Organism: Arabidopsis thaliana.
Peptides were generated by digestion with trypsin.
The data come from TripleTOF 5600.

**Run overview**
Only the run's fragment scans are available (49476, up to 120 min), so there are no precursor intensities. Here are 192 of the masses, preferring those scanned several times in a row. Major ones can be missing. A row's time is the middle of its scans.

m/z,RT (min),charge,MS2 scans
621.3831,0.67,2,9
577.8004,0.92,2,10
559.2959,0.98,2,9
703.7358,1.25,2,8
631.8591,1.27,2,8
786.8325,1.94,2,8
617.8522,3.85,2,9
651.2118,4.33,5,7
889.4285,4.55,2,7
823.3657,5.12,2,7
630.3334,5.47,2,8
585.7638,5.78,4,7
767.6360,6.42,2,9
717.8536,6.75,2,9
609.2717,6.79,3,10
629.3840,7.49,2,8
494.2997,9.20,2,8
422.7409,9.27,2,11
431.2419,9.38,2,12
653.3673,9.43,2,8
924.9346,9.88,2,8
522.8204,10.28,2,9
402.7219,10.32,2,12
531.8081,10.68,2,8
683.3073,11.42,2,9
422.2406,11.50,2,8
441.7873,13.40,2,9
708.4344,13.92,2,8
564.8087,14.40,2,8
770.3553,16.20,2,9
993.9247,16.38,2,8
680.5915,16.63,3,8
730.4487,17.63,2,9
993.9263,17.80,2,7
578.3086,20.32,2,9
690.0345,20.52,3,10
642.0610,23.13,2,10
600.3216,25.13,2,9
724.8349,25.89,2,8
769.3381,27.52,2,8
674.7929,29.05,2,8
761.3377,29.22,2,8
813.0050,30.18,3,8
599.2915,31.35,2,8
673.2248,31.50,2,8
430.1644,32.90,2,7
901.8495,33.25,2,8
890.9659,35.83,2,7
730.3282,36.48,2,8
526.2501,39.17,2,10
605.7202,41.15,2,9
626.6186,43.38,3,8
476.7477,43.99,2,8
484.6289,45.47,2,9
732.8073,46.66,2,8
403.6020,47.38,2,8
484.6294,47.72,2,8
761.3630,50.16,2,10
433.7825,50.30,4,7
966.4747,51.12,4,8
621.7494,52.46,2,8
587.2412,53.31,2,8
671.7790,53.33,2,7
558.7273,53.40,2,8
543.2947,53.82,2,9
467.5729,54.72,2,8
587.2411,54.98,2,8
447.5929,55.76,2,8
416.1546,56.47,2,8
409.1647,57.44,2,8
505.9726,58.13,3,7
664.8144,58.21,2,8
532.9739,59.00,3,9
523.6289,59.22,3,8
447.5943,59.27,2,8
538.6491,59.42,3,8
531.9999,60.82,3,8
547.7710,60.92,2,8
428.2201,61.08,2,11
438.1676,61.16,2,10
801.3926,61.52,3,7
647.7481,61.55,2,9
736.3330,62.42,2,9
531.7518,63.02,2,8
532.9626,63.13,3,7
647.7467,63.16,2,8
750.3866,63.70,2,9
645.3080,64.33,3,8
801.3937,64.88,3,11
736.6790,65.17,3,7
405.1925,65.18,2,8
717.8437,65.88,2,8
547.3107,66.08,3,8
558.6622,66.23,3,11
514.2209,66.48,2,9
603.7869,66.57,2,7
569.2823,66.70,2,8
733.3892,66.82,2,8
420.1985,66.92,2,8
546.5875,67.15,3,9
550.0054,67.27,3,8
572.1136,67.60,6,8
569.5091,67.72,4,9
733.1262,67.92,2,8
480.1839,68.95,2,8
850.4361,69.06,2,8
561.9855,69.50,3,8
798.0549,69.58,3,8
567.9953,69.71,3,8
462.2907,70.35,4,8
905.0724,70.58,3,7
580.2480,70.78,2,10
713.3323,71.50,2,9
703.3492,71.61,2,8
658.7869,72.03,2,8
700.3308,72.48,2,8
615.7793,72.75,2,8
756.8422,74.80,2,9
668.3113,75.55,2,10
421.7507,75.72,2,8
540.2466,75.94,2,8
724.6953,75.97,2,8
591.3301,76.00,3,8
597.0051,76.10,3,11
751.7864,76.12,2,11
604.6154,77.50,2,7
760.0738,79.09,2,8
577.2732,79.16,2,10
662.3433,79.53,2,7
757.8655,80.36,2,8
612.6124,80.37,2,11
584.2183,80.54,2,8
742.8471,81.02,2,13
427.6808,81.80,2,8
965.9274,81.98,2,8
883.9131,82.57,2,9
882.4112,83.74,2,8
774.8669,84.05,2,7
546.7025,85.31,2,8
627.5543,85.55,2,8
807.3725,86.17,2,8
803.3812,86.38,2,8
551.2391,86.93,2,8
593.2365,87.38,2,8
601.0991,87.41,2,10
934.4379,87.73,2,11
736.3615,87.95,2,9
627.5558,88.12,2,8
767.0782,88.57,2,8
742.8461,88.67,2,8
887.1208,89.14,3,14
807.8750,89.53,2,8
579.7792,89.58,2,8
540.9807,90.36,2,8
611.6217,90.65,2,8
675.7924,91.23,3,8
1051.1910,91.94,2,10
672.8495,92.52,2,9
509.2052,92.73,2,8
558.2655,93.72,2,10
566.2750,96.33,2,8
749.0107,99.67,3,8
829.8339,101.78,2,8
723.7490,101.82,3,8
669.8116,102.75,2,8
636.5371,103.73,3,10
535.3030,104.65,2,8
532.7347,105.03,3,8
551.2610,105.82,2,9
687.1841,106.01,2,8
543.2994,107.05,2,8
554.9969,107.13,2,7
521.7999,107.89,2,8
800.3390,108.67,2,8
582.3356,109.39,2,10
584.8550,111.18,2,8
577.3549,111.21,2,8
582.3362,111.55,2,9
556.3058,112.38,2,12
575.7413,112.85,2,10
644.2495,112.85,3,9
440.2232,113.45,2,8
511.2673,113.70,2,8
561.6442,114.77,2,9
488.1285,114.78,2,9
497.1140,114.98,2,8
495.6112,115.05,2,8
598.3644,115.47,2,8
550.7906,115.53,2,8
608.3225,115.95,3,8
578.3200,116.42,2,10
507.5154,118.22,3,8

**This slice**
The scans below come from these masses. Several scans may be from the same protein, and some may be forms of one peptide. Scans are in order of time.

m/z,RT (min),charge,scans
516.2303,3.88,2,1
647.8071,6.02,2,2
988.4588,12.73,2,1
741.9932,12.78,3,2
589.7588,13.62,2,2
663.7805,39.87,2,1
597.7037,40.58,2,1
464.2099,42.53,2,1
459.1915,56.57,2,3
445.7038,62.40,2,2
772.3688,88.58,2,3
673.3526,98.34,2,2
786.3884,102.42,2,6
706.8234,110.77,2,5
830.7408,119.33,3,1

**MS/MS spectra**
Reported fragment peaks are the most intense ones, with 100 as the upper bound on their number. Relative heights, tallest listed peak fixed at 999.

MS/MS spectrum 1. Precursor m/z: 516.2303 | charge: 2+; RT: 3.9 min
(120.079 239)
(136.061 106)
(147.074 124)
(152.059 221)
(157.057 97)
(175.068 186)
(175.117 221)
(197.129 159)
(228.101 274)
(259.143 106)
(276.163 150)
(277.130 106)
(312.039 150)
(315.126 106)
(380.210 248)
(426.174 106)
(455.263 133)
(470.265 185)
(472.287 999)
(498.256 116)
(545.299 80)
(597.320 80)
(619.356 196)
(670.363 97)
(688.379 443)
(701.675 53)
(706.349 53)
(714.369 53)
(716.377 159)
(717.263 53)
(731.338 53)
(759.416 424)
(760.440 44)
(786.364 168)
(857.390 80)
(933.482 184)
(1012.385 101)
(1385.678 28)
Fragment matches: Imm-F (120.079) | a2 (147.074) | b2 (175.068) | y1 (175.117) | internal-PV (197.129) | b3-H2O (228.101) | y2-NH3 (259.143) | y2 (276.163) | b4-H3PO4 (315.126) | y7-H3PO4++ (380.210) | y4-NH3 (455.263) | y4 (472.287) | y5 (619.356) | y6-H3PO4 (688.379) | y7-H3PO4 (759.416) | y6 (786.364) | y7 (857.390)
Proposed sequence: SSAS(ph)FPVTR
Est. probability: 99%
Also possible: none

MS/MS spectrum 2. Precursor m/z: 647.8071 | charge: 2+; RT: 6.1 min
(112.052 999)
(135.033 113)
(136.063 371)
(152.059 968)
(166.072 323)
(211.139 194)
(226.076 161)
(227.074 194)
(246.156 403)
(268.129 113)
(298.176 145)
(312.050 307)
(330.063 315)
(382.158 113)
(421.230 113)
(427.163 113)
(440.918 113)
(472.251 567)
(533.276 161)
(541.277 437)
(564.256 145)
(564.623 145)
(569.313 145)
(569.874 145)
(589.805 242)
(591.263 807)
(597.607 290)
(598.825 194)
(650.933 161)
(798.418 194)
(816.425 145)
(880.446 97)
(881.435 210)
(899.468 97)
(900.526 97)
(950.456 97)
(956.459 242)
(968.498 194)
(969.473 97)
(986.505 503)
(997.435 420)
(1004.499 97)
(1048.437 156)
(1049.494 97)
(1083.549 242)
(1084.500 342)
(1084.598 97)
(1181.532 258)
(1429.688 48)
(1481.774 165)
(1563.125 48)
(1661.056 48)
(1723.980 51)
Fragment matches: y2 (246.156) | b3 (298.176) | y4 (472.251) | y5-H3PO4 (541.277) | y11++ (591.263) | y8-H3PO4 (798.418) | y9 (997.435) | y11-H3PO4 (1083.549)
Proposed sequence: IPSTGLSS(ph)PEAR
Est. probability: 90%
Also possible: none

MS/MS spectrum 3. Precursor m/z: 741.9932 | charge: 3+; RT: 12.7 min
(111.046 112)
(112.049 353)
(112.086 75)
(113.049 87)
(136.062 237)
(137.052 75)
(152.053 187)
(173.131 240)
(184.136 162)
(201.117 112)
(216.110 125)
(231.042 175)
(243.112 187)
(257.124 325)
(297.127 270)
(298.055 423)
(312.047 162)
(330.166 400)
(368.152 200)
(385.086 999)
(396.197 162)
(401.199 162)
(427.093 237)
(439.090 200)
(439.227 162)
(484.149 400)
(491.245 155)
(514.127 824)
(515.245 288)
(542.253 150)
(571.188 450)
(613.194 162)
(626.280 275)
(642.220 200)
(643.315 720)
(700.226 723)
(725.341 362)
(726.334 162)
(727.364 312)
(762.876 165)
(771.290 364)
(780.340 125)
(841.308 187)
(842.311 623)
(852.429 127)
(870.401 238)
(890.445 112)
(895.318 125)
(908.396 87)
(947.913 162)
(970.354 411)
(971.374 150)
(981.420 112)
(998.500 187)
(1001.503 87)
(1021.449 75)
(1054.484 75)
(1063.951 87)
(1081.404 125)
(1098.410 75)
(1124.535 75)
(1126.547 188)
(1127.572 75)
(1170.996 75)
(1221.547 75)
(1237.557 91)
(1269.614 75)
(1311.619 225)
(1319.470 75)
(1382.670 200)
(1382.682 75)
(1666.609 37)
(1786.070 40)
Fragment matches: a2 (173.131) | internal-QQ (257.124) | b3 (330.166) | b4 (401.199) | y1 (427.093) | y2 (514.127) | b5 (515.245) | y3 (613.194) | b6-NH3 (626.280) | b6 (643.315) | y4 (700.226) | b7-NH3 (725.341) | y6 (842.311) | b8-H2O (852.429) | y7-H2O (895.318) | y8 (970.354) | b9 (998.500) | y9-NH3 (1081.404) | y9 (1098.410) | b10 (1126.547) | b11-NH3 (1237.557) | b12 (1311.619) | b13 (1382.670)
Proposed sequence: SLEANQVQQQQGAAASVSC(gsh)
Est. probability: 90%
Also possible: none

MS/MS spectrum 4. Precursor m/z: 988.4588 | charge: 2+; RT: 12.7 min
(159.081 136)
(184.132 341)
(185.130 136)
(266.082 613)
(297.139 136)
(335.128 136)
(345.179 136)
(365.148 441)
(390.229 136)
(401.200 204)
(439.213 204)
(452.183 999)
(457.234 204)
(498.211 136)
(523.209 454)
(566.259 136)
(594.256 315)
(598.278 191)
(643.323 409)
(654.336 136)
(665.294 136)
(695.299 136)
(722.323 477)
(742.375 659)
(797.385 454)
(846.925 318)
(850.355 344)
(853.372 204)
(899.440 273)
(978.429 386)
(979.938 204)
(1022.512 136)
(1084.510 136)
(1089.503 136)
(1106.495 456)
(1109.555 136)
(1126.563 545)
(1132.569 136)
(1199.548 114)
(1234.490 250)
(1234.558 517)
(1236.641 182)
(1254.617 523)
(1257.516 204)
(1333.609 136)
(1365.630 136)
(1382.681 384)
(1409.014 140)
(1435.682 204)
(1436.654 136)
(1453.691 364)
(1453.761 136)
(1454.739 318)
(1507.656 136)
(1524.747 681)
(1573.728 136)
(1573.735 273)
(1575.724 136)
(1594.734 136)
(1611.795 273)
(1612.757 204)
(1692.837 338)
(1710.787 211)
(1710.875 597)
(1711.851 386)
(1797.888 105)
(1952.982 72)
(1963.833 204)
Relative to scan 3, this peptide measures about 248.05 Da lighter. Recurring here: that scan's b4, b10 and b13. Moved by the same mass: that scan's y3 to 365.148, y4 to 452.183, y6 to 594.256.
Fragment matches: y2 (266.082) | internal-ASVS (345.179) | y3 (365.148) | b4 (401.200) | y4 (452.183) | b5-NH3 (498.211) | y5 (523.209) | y6 (594.256) | y7 (665.294) | y8 (722.323) | b7 (742.375) | y10 (978.429) | precursor-NH3++ (979.938) | y11 (1106.495) | b10 (1126.563) | y12 (1234.558) | b11 (1254.617) | y13 (1333.609) | b13-NH3 (1365.630) | b13 (1382.681) | b14-H2O (1435.682) | b14-NH3 (1436.654) | b14 (1453.691) | b15 (1524.747) | y15 (1575.724) | b16-NH3 (1594.734) | b16 (1611.795) | b17-H2O (1692.837) | b17 (1710.875) | b18 (1797.888)
Proposed sequence: SLEANQVQQQQGAAASVSC(cam)
Est. probability: 99%
Also possible: none

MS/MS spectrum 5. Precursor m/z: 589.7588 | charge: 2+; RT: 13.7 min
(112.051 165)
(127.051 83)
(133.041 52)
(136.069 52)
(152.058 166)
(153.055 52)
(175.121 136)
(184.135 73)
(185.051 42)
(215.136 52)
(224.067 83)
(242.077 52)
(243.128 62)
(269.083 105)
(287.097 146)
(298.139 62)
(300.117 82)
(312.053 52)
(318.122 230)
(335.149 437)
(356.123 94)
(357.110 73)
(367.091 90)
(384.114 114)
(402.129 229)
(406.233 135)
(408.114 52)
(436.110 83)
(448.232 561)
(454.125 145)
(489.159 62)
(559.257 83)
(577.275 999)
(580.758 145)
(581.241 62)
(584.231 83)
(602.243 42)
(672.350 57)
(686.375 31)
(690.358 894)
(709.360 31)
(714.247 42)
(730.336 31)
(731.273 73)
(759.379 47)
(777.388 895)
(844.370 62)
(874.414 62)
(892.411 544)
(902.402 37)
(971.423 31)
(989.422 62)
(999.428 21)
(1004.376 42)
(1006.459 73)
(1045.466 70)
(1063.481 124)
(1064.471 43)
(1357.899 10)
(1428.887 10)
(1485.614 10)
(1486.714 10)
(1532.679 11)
Fragment matches: Imm-C(cam) (133.041) | y1 (175.121) | b3-H2O (269.083) | b3 (287.097) | y2-NH3 (318.122) | y2 (335.149) | b4-H2O (384.114) | b4 (402.129) | y3 (448.232) | b5 (489.159) | y4-H2O (559.257) | y4 (577.275) | precursor-H2O++ (580.758) | precursor-NH3++ (581.241) | b6-H2O (584.231) | b6 (602.243) | y5-H2O (672.350) | y5 (690.358) | b7-NH3 (714.247) | b7 (731.273) | y6-H2O (759.379) | y6 (777.388) | b8 (844.370) | y7-H2O (874.414) | y7 (892.411) | y8-NH3 (989.422) | y8 (1006.459) | y9-H2O (1045.466) | y9 (1063.481)
Proposed sequence: N(deam)GNDSLEIC(cam)R
Est. probability: 99%
Also possible: none

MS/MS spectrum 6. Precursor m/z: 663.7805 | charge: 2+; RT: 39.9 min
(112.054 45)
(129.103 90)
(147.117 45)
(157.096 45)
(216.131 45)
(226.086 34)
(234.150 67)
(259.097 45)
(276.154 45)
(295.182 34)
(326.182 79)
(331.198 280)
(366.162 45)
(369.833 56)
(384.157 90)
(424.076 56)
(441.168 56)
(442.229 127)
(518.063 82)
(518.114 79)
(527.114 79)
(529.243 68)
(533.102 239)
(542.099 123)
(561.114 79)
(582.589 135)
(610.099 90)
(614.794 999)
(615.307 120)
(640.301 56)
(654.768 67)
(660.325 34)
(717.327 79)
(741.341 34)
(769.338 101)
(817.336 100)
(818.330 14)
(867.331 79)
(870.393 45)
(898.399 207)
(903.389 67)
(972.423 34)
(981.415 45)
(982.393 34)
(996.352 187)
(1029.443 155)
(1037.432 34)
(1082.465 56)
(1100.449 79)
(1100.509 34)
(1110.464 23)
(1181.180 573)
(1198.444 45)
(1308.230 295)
Fragment matches: y2-H2O (216.131) | b4-H3PO4 (326.182) | y3 (331.198) | y4-H2O (442.229) | precursor-H3PO4++ (614.794) | b8-H3PO4 (640.301) | precursor-H2O++ (654.768) | y6 (660.325) | y7 (717.327) | b9-H3PO4 (769.338) | b9 (867.331) | b10-H3PO4 (898.399) | y9 (903.389) | y10-H3PO4 (972.423) | b10 (996.352) | y11-H3PO4 (1029.443) | b12-H3PO4 (1082.465) | y12-H3PO4 (1100.449) | y12 (1198.444)
Proposed sequence: KAGS(ph)GEGAEEPSK
Est. probability: 99%
Also possible: none

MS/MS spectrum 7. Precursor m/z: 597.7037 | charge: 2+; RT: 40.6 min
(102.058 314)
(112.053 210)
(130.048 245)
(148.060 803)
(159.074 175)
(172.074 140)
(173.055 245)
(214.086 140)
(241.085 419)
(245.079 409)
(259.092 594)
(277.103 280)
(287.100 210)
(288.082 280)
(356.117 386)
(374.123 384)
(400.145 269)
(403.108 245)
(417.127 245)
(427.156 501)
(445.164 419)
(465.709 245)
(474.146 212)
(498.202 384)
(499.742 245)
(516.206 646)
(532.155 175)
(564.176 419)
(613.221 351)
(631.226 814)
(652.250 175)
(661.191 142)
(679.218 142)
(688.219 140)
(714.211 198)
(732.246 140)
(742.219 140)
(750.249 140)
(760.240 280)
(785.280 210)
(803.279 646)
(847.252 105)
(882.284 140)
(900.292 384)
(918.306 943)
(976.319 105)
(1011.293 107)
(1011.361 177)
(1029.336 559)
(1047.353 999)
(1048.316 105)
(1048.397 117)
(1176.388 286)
Fragment matches: y1-H2O (130.048) | y1 (148.060) | b2 (159.074) | internal-GD (173.055) | y2-H2O (259.092) | y2 (277.103) | internal-GGGD (287.100) | internal-DGD (288.082) | y3-H2O (374.123) | internal-DGDD (403.108) | internal-GDDE (417.127) | b6-H2O (427.156) | b6 (445.164) | b7-H2O (498.202) | b7 (516.206) | y5 (564.176) | b8-H2O (613.221) | b8 (631.226) | y6-H2O (661.191) | y6 (679.218) | y7-H2O (732.246) | y7 (750.249) | b10-H2O (785.280) | b10 (803.279) | y8-H2O (847.252) | b11-H2O (900.292) | b11 (918.306) | b12-H2O (1029.336) | b12 (1047.353)
Proposed sequence: ASGGGDADGDDEE
Est. probability: 99%
Also possible: none

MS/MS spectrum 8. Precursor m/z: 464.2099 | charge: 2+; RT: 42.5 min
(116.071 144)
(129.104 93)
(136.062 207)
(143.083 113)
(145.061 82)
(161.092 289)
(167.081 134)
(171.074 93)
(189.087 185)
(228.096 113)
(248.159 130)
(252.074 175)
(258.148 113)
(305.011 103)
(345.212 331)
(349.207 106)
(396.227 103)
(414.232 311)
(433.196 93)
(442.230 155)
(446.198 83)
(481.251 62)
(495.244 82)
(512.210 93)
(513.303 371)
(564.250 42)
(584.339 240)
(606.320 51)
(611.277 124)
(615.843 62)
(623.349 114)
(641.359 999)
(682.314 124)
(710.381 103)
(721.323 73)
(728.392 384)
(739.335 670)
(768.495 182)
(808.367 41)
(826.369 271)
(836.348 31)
Fragment matches: internal-SG (145.061) | a2 (161.092) | b2-H2O (171.074) | b2 (189.087) | b3-H2O (228.096) | y2 (248.159) | y3 (345.212) | y4-H3PO4 (414.232) | y4 (512.210) | y5-H3PO4 (513.303) | y6-H3PO4 (584.339) | y5 (611.277) | y7-H3PO4 (641.359) | y6 (682.314) | y7-H2O (721.323) | y8-H3PO4 (728.392) | y7 (739.335) | y8 (826.369)
Proposed sequence: TSGAVS(ph)PTK
Est. probability: 99%
Also possible: none

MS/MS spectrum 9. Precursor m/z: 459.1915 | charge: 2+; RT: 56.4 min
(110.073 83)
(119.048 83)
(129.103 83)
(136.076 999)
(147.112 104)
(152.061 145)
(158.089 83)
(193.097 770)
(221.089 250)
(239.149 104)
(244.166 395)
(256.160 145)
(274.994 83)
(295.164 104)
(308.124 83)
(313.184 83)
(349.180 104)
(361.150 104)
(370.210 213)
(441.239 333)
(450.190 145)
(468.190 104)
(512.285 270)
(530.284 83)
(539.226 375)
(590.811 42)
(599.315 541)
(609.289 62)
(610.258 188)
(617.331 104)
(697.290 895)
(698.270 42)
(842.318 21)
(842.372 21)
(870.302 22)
Fragment matches: y1-H2O (129.103) | Imm-Y (136.076) | y1 (147.112) | a2 (193.097) | b2 (221.089) | y2 (244.166) | b3 (308.124) | y3-H3PO4 (313.184) | b4-H2O (361.150) | y4-H3PO4 (370.210) | y5-H3PO4 (441.239) | y4 (468.190) | y6-H3PO4 (512.285) | y5 (539.226) | y7-H3PO4 (599.315) | y6 (610.258) | y7 (697.290)
Proposed sequence: GYSAAGS(ph)PK
Est. probability: 99%
Also possible: none

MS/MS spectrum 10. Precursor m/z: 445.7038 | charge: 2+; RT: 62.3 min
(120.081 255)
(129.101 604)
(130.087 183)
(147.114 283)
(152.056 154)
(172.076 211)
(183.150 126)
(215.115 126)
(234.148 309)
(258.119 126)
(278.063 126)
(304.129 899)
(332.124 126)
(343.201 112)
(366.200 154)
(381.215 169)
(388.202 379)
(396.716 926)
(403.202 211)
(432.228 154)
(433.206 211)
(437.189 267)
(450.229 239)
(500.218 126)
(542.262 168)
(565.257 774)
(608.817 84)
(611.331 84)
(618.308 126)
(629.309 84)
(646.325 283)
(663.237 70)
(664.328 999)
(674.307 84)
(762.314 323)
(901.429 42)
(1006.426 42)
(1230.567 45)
Fragment matches: Imm-F (120.081) | y1-NH3 (130.087) | y1 (147.114) | y2 (234.148) | y5++ (332.124) | b3 (343.201) | y3 (381.215) | precursor-H3PO4++ (396.716) | precursor-NH3++ (437.189) | y4-H3PO4 (450.229) | y5-H3PO4 (565.257) | b6-H3PO4 (646.325) | y5 (663.237) | y6-H3PO4 (664.328) | y6 (762.314)
Proposed sequence: KVDS(ph)FSK
Est. probability: 98%
Also possible: none

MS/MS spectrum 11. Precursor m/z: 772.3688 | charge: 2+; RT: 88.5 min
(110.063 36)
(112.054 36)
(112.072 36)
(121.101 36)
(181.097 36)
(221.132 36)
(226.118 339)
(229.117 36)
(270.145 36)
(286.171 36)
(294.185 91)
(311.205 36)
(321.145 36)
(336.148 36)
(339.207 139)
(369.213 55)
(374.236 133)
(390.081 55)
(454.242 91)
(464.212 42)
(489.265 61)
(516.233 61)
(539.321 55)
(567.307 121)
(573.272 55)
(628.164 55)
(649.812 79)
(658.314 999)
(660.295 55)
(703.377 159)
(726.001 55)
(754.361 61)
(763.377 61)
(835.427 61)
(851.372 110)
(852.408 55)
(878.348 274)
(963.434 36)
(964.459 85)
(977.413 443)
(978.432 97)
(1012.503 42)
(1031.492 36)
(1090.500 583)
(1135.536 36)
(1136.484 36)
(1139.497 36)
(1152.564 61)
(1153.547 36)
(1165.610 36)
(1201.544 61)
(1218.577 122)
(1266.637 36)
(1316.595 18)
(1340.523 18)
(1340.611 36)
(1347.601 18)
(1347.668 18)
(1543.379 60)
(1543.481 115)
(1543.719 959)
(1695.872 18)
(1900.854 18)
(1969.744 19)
Fragment matches: none made
Proposed sequence: no reliable match

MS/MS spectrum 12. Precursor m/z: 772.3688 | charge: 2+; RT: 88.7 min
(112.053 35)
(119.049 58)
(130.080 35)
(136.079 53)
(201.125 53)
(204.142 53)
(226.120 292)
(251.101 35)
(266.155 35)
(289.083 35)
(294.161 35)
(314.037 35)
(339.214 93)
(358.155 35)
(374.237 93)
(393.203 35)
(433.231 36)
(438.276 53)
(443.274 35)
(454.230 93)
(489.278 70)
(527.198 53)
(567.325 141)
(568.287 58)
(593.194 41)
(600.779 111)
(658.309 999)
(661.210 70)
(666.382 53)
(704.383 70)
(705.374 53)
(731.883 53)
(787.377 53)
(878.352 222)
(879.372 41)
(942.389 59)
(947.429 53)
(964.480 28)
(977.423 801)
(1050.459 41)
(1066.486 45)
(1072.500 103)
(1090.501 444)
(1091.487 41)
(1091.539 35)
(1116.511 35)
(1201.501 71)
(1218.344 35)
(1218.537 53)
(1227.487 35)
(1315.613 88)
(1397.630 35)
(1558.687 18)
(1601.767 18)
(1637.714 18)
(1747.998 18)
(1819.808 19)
Fragment matches: none made
Proposed sequence: unassigned

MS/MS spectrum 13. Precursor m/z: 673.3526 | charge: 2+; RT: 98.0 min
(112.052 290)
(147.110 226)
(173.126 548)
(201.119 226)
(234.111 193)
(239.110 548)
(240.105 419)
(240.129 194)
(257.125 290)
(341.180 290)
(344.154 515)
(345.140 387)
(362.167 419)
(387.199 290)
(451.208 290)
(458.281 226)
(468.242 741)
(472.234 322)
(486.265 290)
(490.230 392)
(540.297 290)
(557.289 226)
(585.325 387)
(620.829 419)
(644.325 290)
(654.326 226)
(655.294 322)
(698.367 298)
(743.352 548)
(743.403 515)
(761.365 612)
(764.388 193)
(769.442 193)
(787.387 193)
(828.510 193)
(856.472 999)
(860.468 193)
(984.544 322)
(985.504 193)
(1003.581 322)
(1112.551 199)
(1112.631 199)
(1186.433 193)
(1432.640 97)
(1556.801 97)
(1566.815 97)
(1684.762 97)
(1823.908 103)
Fragment matches: a2 (173.126) | y2 (234.111) | internal-QQ (257.125) | y3-H2O (344.154) | y3-NH3 (345.140) | y3 (362.167) | b5-H2O (468.242) | b5 (486.265) | y4 (490.230) | b6 (585.325) | b8 (743.403) | y7 (761.365) | b9 (856.472) | y8 (860.468) | b10 (984.544)
Proposed sequence: SIGEVVSAIQQQS
Est. probability: 99%
Also possible: none

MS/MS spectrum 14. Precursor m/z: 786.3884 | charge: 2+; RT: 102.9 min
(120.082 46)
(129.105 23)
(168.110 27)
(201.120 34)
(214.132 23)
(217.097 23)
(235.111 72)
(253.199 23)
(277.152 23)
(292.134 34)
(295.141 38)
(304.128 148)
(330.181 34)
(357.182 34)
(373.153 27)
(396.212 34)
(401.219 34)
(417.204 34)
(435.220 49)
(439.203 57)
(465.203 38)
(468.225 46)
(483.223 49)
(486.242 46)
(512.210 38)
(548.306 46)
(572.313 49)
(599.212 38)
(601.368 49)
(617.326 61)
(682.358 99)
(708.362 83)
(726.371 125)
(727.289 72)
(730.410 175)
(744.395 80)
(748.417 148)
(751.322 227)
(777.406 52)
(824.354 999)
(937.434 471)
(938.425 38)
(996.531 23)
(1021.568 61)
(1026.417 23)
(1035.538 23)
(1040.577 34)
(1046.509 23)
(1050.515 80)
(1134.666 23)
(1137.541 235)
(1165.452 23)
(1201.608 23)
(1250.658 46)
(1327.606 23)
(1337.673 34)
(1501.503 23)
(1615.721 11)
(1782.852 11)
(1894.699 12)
Fragment matches: Imm-F (120.082) | internal-SL (201.120) | b2-H2O (217.097) | b2 (235.111) | b3-H2O (304.128) | b4-H2O (417.204) | b4 (435.220) | y4 (512.210) | b6-H2O (617.326) | y7-H3PO4 (726.371) | y6 (727.289) | b7-H2O (730.410) | b7 (748.417) | y7 (824.354) | y8 (937.434) | y9 (1050.515) | y10 (1137.541) | y11 (1250.658) | y12 (1337.673)
Proposed sequence: FSSLSLLPSQTS(ph)PK
Est. probability: 80%
Also possible: FSSLSLLPSQT(ph)SPK (15%)

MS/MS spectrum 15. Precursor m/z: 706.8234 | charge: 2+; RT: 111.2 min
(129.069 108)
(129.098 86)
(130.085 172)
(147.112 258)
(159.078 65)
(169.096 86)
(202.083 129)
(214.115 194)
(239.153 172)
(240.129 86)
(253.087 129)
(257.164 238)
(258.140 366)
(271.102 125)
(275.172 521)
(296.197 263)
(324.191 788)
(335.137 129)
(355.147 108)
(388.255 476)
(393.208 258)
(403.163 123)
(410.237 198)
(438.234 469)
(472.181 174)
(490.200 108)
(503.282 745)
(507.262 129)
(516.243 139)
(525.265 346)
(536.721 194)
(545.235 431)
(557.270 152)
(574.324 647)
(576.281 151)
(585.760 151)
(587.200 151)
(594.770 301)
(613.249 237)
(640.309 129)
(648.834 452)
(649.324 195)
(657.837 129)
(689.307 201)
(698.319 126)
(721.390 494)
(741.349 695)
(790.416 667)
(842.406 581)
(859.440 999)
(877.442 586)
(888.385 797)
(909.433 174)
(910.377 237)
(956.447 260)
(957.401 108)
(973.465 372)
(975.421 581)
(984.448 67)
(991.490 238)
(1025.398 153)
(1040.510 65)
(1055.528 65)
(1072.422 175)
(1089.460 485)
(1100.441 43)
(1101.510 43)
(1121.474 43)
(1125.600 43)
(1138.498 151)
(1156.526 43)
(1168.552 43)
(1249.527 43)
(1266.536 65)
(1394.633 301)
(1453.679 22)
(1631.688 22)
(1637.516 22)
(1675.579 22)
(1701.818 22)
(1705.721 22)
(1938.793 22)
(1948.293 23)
Fragment matches: y1-NH3 (130.085) | y1 (147.112) | y2-NH3 (258.140) | y2 (275.172) | y3 (388.255) | y4 (503.282) | y9-H2O++ (576.281) | y11-H2O++ (640.309) | y11++ (649.324) | precursor-H3PO4++ (657.837) | precursor-NH3++ (698.319) | y7-H2O (909.433) | b8 (910.377) | b9 (1025.398) | y8 (1040.510) | b10 (1138.498) | b11-H3PO4 (1168.552) | b11-NH3 (1249.527) | b11 (1266.536)
Proposed sequence: DGAELS(ph)TRDLQK
Est. probability: 85%
Also possible: DGAELST(ph)RDLQK (15%)

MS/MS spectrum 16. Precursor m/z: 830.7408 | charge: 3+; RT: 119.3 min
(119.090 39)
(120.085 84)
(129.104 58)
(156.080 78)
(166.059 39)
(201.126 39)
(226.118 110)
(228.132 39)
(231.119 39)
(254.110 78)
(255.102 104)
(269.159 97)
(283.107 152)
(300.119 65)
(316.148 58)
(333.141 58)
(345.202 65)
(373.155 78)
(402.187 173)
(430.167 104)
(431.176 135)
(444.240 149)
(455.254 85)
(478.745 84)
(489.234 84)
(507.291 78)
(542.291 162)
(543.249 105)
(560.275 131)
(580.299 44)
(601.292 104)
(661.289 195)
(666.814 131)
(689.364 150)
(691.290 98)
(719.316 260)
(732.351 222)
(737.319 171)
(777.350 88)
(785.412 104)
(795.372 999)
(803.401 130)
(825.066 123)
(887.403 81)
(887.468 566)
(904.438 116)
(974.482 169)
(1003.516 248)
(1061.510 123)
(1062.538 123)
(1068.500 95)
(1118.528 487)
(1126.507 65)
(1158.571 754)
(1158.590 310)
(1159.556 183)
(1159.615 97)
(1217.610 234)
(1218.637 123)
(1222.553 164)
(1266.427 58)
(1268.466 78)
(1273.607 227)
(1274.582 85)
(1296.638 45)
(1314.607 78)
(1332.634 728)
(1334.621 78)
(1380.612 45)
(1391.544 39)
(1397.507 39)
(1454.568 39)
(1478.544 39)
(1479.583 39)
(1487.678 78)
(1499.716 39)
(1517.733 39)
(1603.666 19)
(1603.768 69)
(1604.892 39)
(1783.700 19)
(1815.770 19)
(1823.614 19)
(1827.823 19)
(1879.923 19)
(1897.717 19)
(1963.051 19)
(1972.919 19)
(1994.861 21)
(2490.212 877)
Fragment matches: y1 (156.080) | b2-H2O (226.118) | y4++ (228.132) | y2 (269.159) | internal-DPS (300.119) | internal-TVD (316.148) | y8++ (444.240) | y4 (455.254) | y9-H2O++ (478.745) | internal-PDYL (489.234) | y5 (542.291) | b12++ (666.814) | y6 (689.364) | b6 (732.351) | b7 (803.401) | precursor-NH3+++ (825.066) | b8-NH3 (887.403) | y8 (887.468) | b8 (904.438) | y9 (974.482) | b9 (1003.516) | y10 (1061.510) | b10 (1118.528) | y11 (1158.571) | b22-NH3++ (1159.556) | b11 (1217.610) | y12 (1273.607) | b12-H2O (1314.607) | b12 (1332.634) | y14 (1487.678) | b14-NH3 (1499.716) | b15 (1603.768)
Proposed sequence: DKPDYLATVDVDPSSPTFSSVIH
Est. probability: 99%
Also possible: none

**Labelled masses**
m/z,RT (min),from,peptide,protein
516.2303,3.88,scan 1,SSAS(ph)FPVTR,RBCS-2B (or a close relative)
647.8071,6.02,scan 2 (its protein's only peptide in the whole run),IPSTGLSS(ph)PEAR,Transducin family protein / WD-40 repeat family protein (F4JCM7) (rests on one peptide)
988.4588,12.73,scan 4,SLEANQVQQQQGAAASVSC(cam),MBD10
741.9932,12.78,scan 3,SLEANQVQQQQGAAASVSC(gsh),MBD10
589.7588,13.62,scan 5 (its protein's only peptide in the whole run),N(deam)GNDSLEIC(cam)R,hypothetical protein (A0A7G2EEC1) (rests on one peptide)
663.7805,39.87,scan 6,KAGS(ph)GEGAEEPSK,MBD10
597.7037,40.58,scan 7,ASGGGDADGDDEE,RPS9B
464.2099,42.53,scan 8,TSGAVS(ph)PTK,hypothetical protein (A0A178W1A5)
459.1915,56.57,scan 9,GYSAAGS(ph)PK,hypothetical protein (A0A178W1A5)
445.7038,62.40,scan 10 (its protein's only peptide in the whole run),KVDS(ph)FSK,CAMTA1 (rests on one peptide)
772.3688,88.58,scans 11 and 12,unknown,-
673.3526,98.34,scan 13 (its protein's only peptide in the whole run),SIGEVVSAIQQQS,MTK (rests on one peptide)
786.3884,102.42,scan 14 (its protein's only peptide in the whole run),FSSLSLLPSQTS(ph)PK (site uncertain),MKP1 (rests on one peptide)
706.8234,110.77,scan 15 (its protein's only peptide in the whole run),DGAELS(ph)TRDLQK (site uncertain),KEU (rests on one peptide)
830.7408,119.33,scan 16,DKPDYLATVDVDPSSPTFSSVIH,SBP2

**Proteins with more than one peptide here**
- Scans 3, 4 and 6: 2 peptides of Methyl-CpG-binding domain-containing protein 10 (MBD10, Q9XI36). These scans cover residues 225-237 and 366-384 of its 384 residues.
- Scans 8 and 9: 2 peptides of hypothetical protein (At1g16520, A0A178W1A5). These scans cover residues 211-219 and 221-229 of its 325 residues.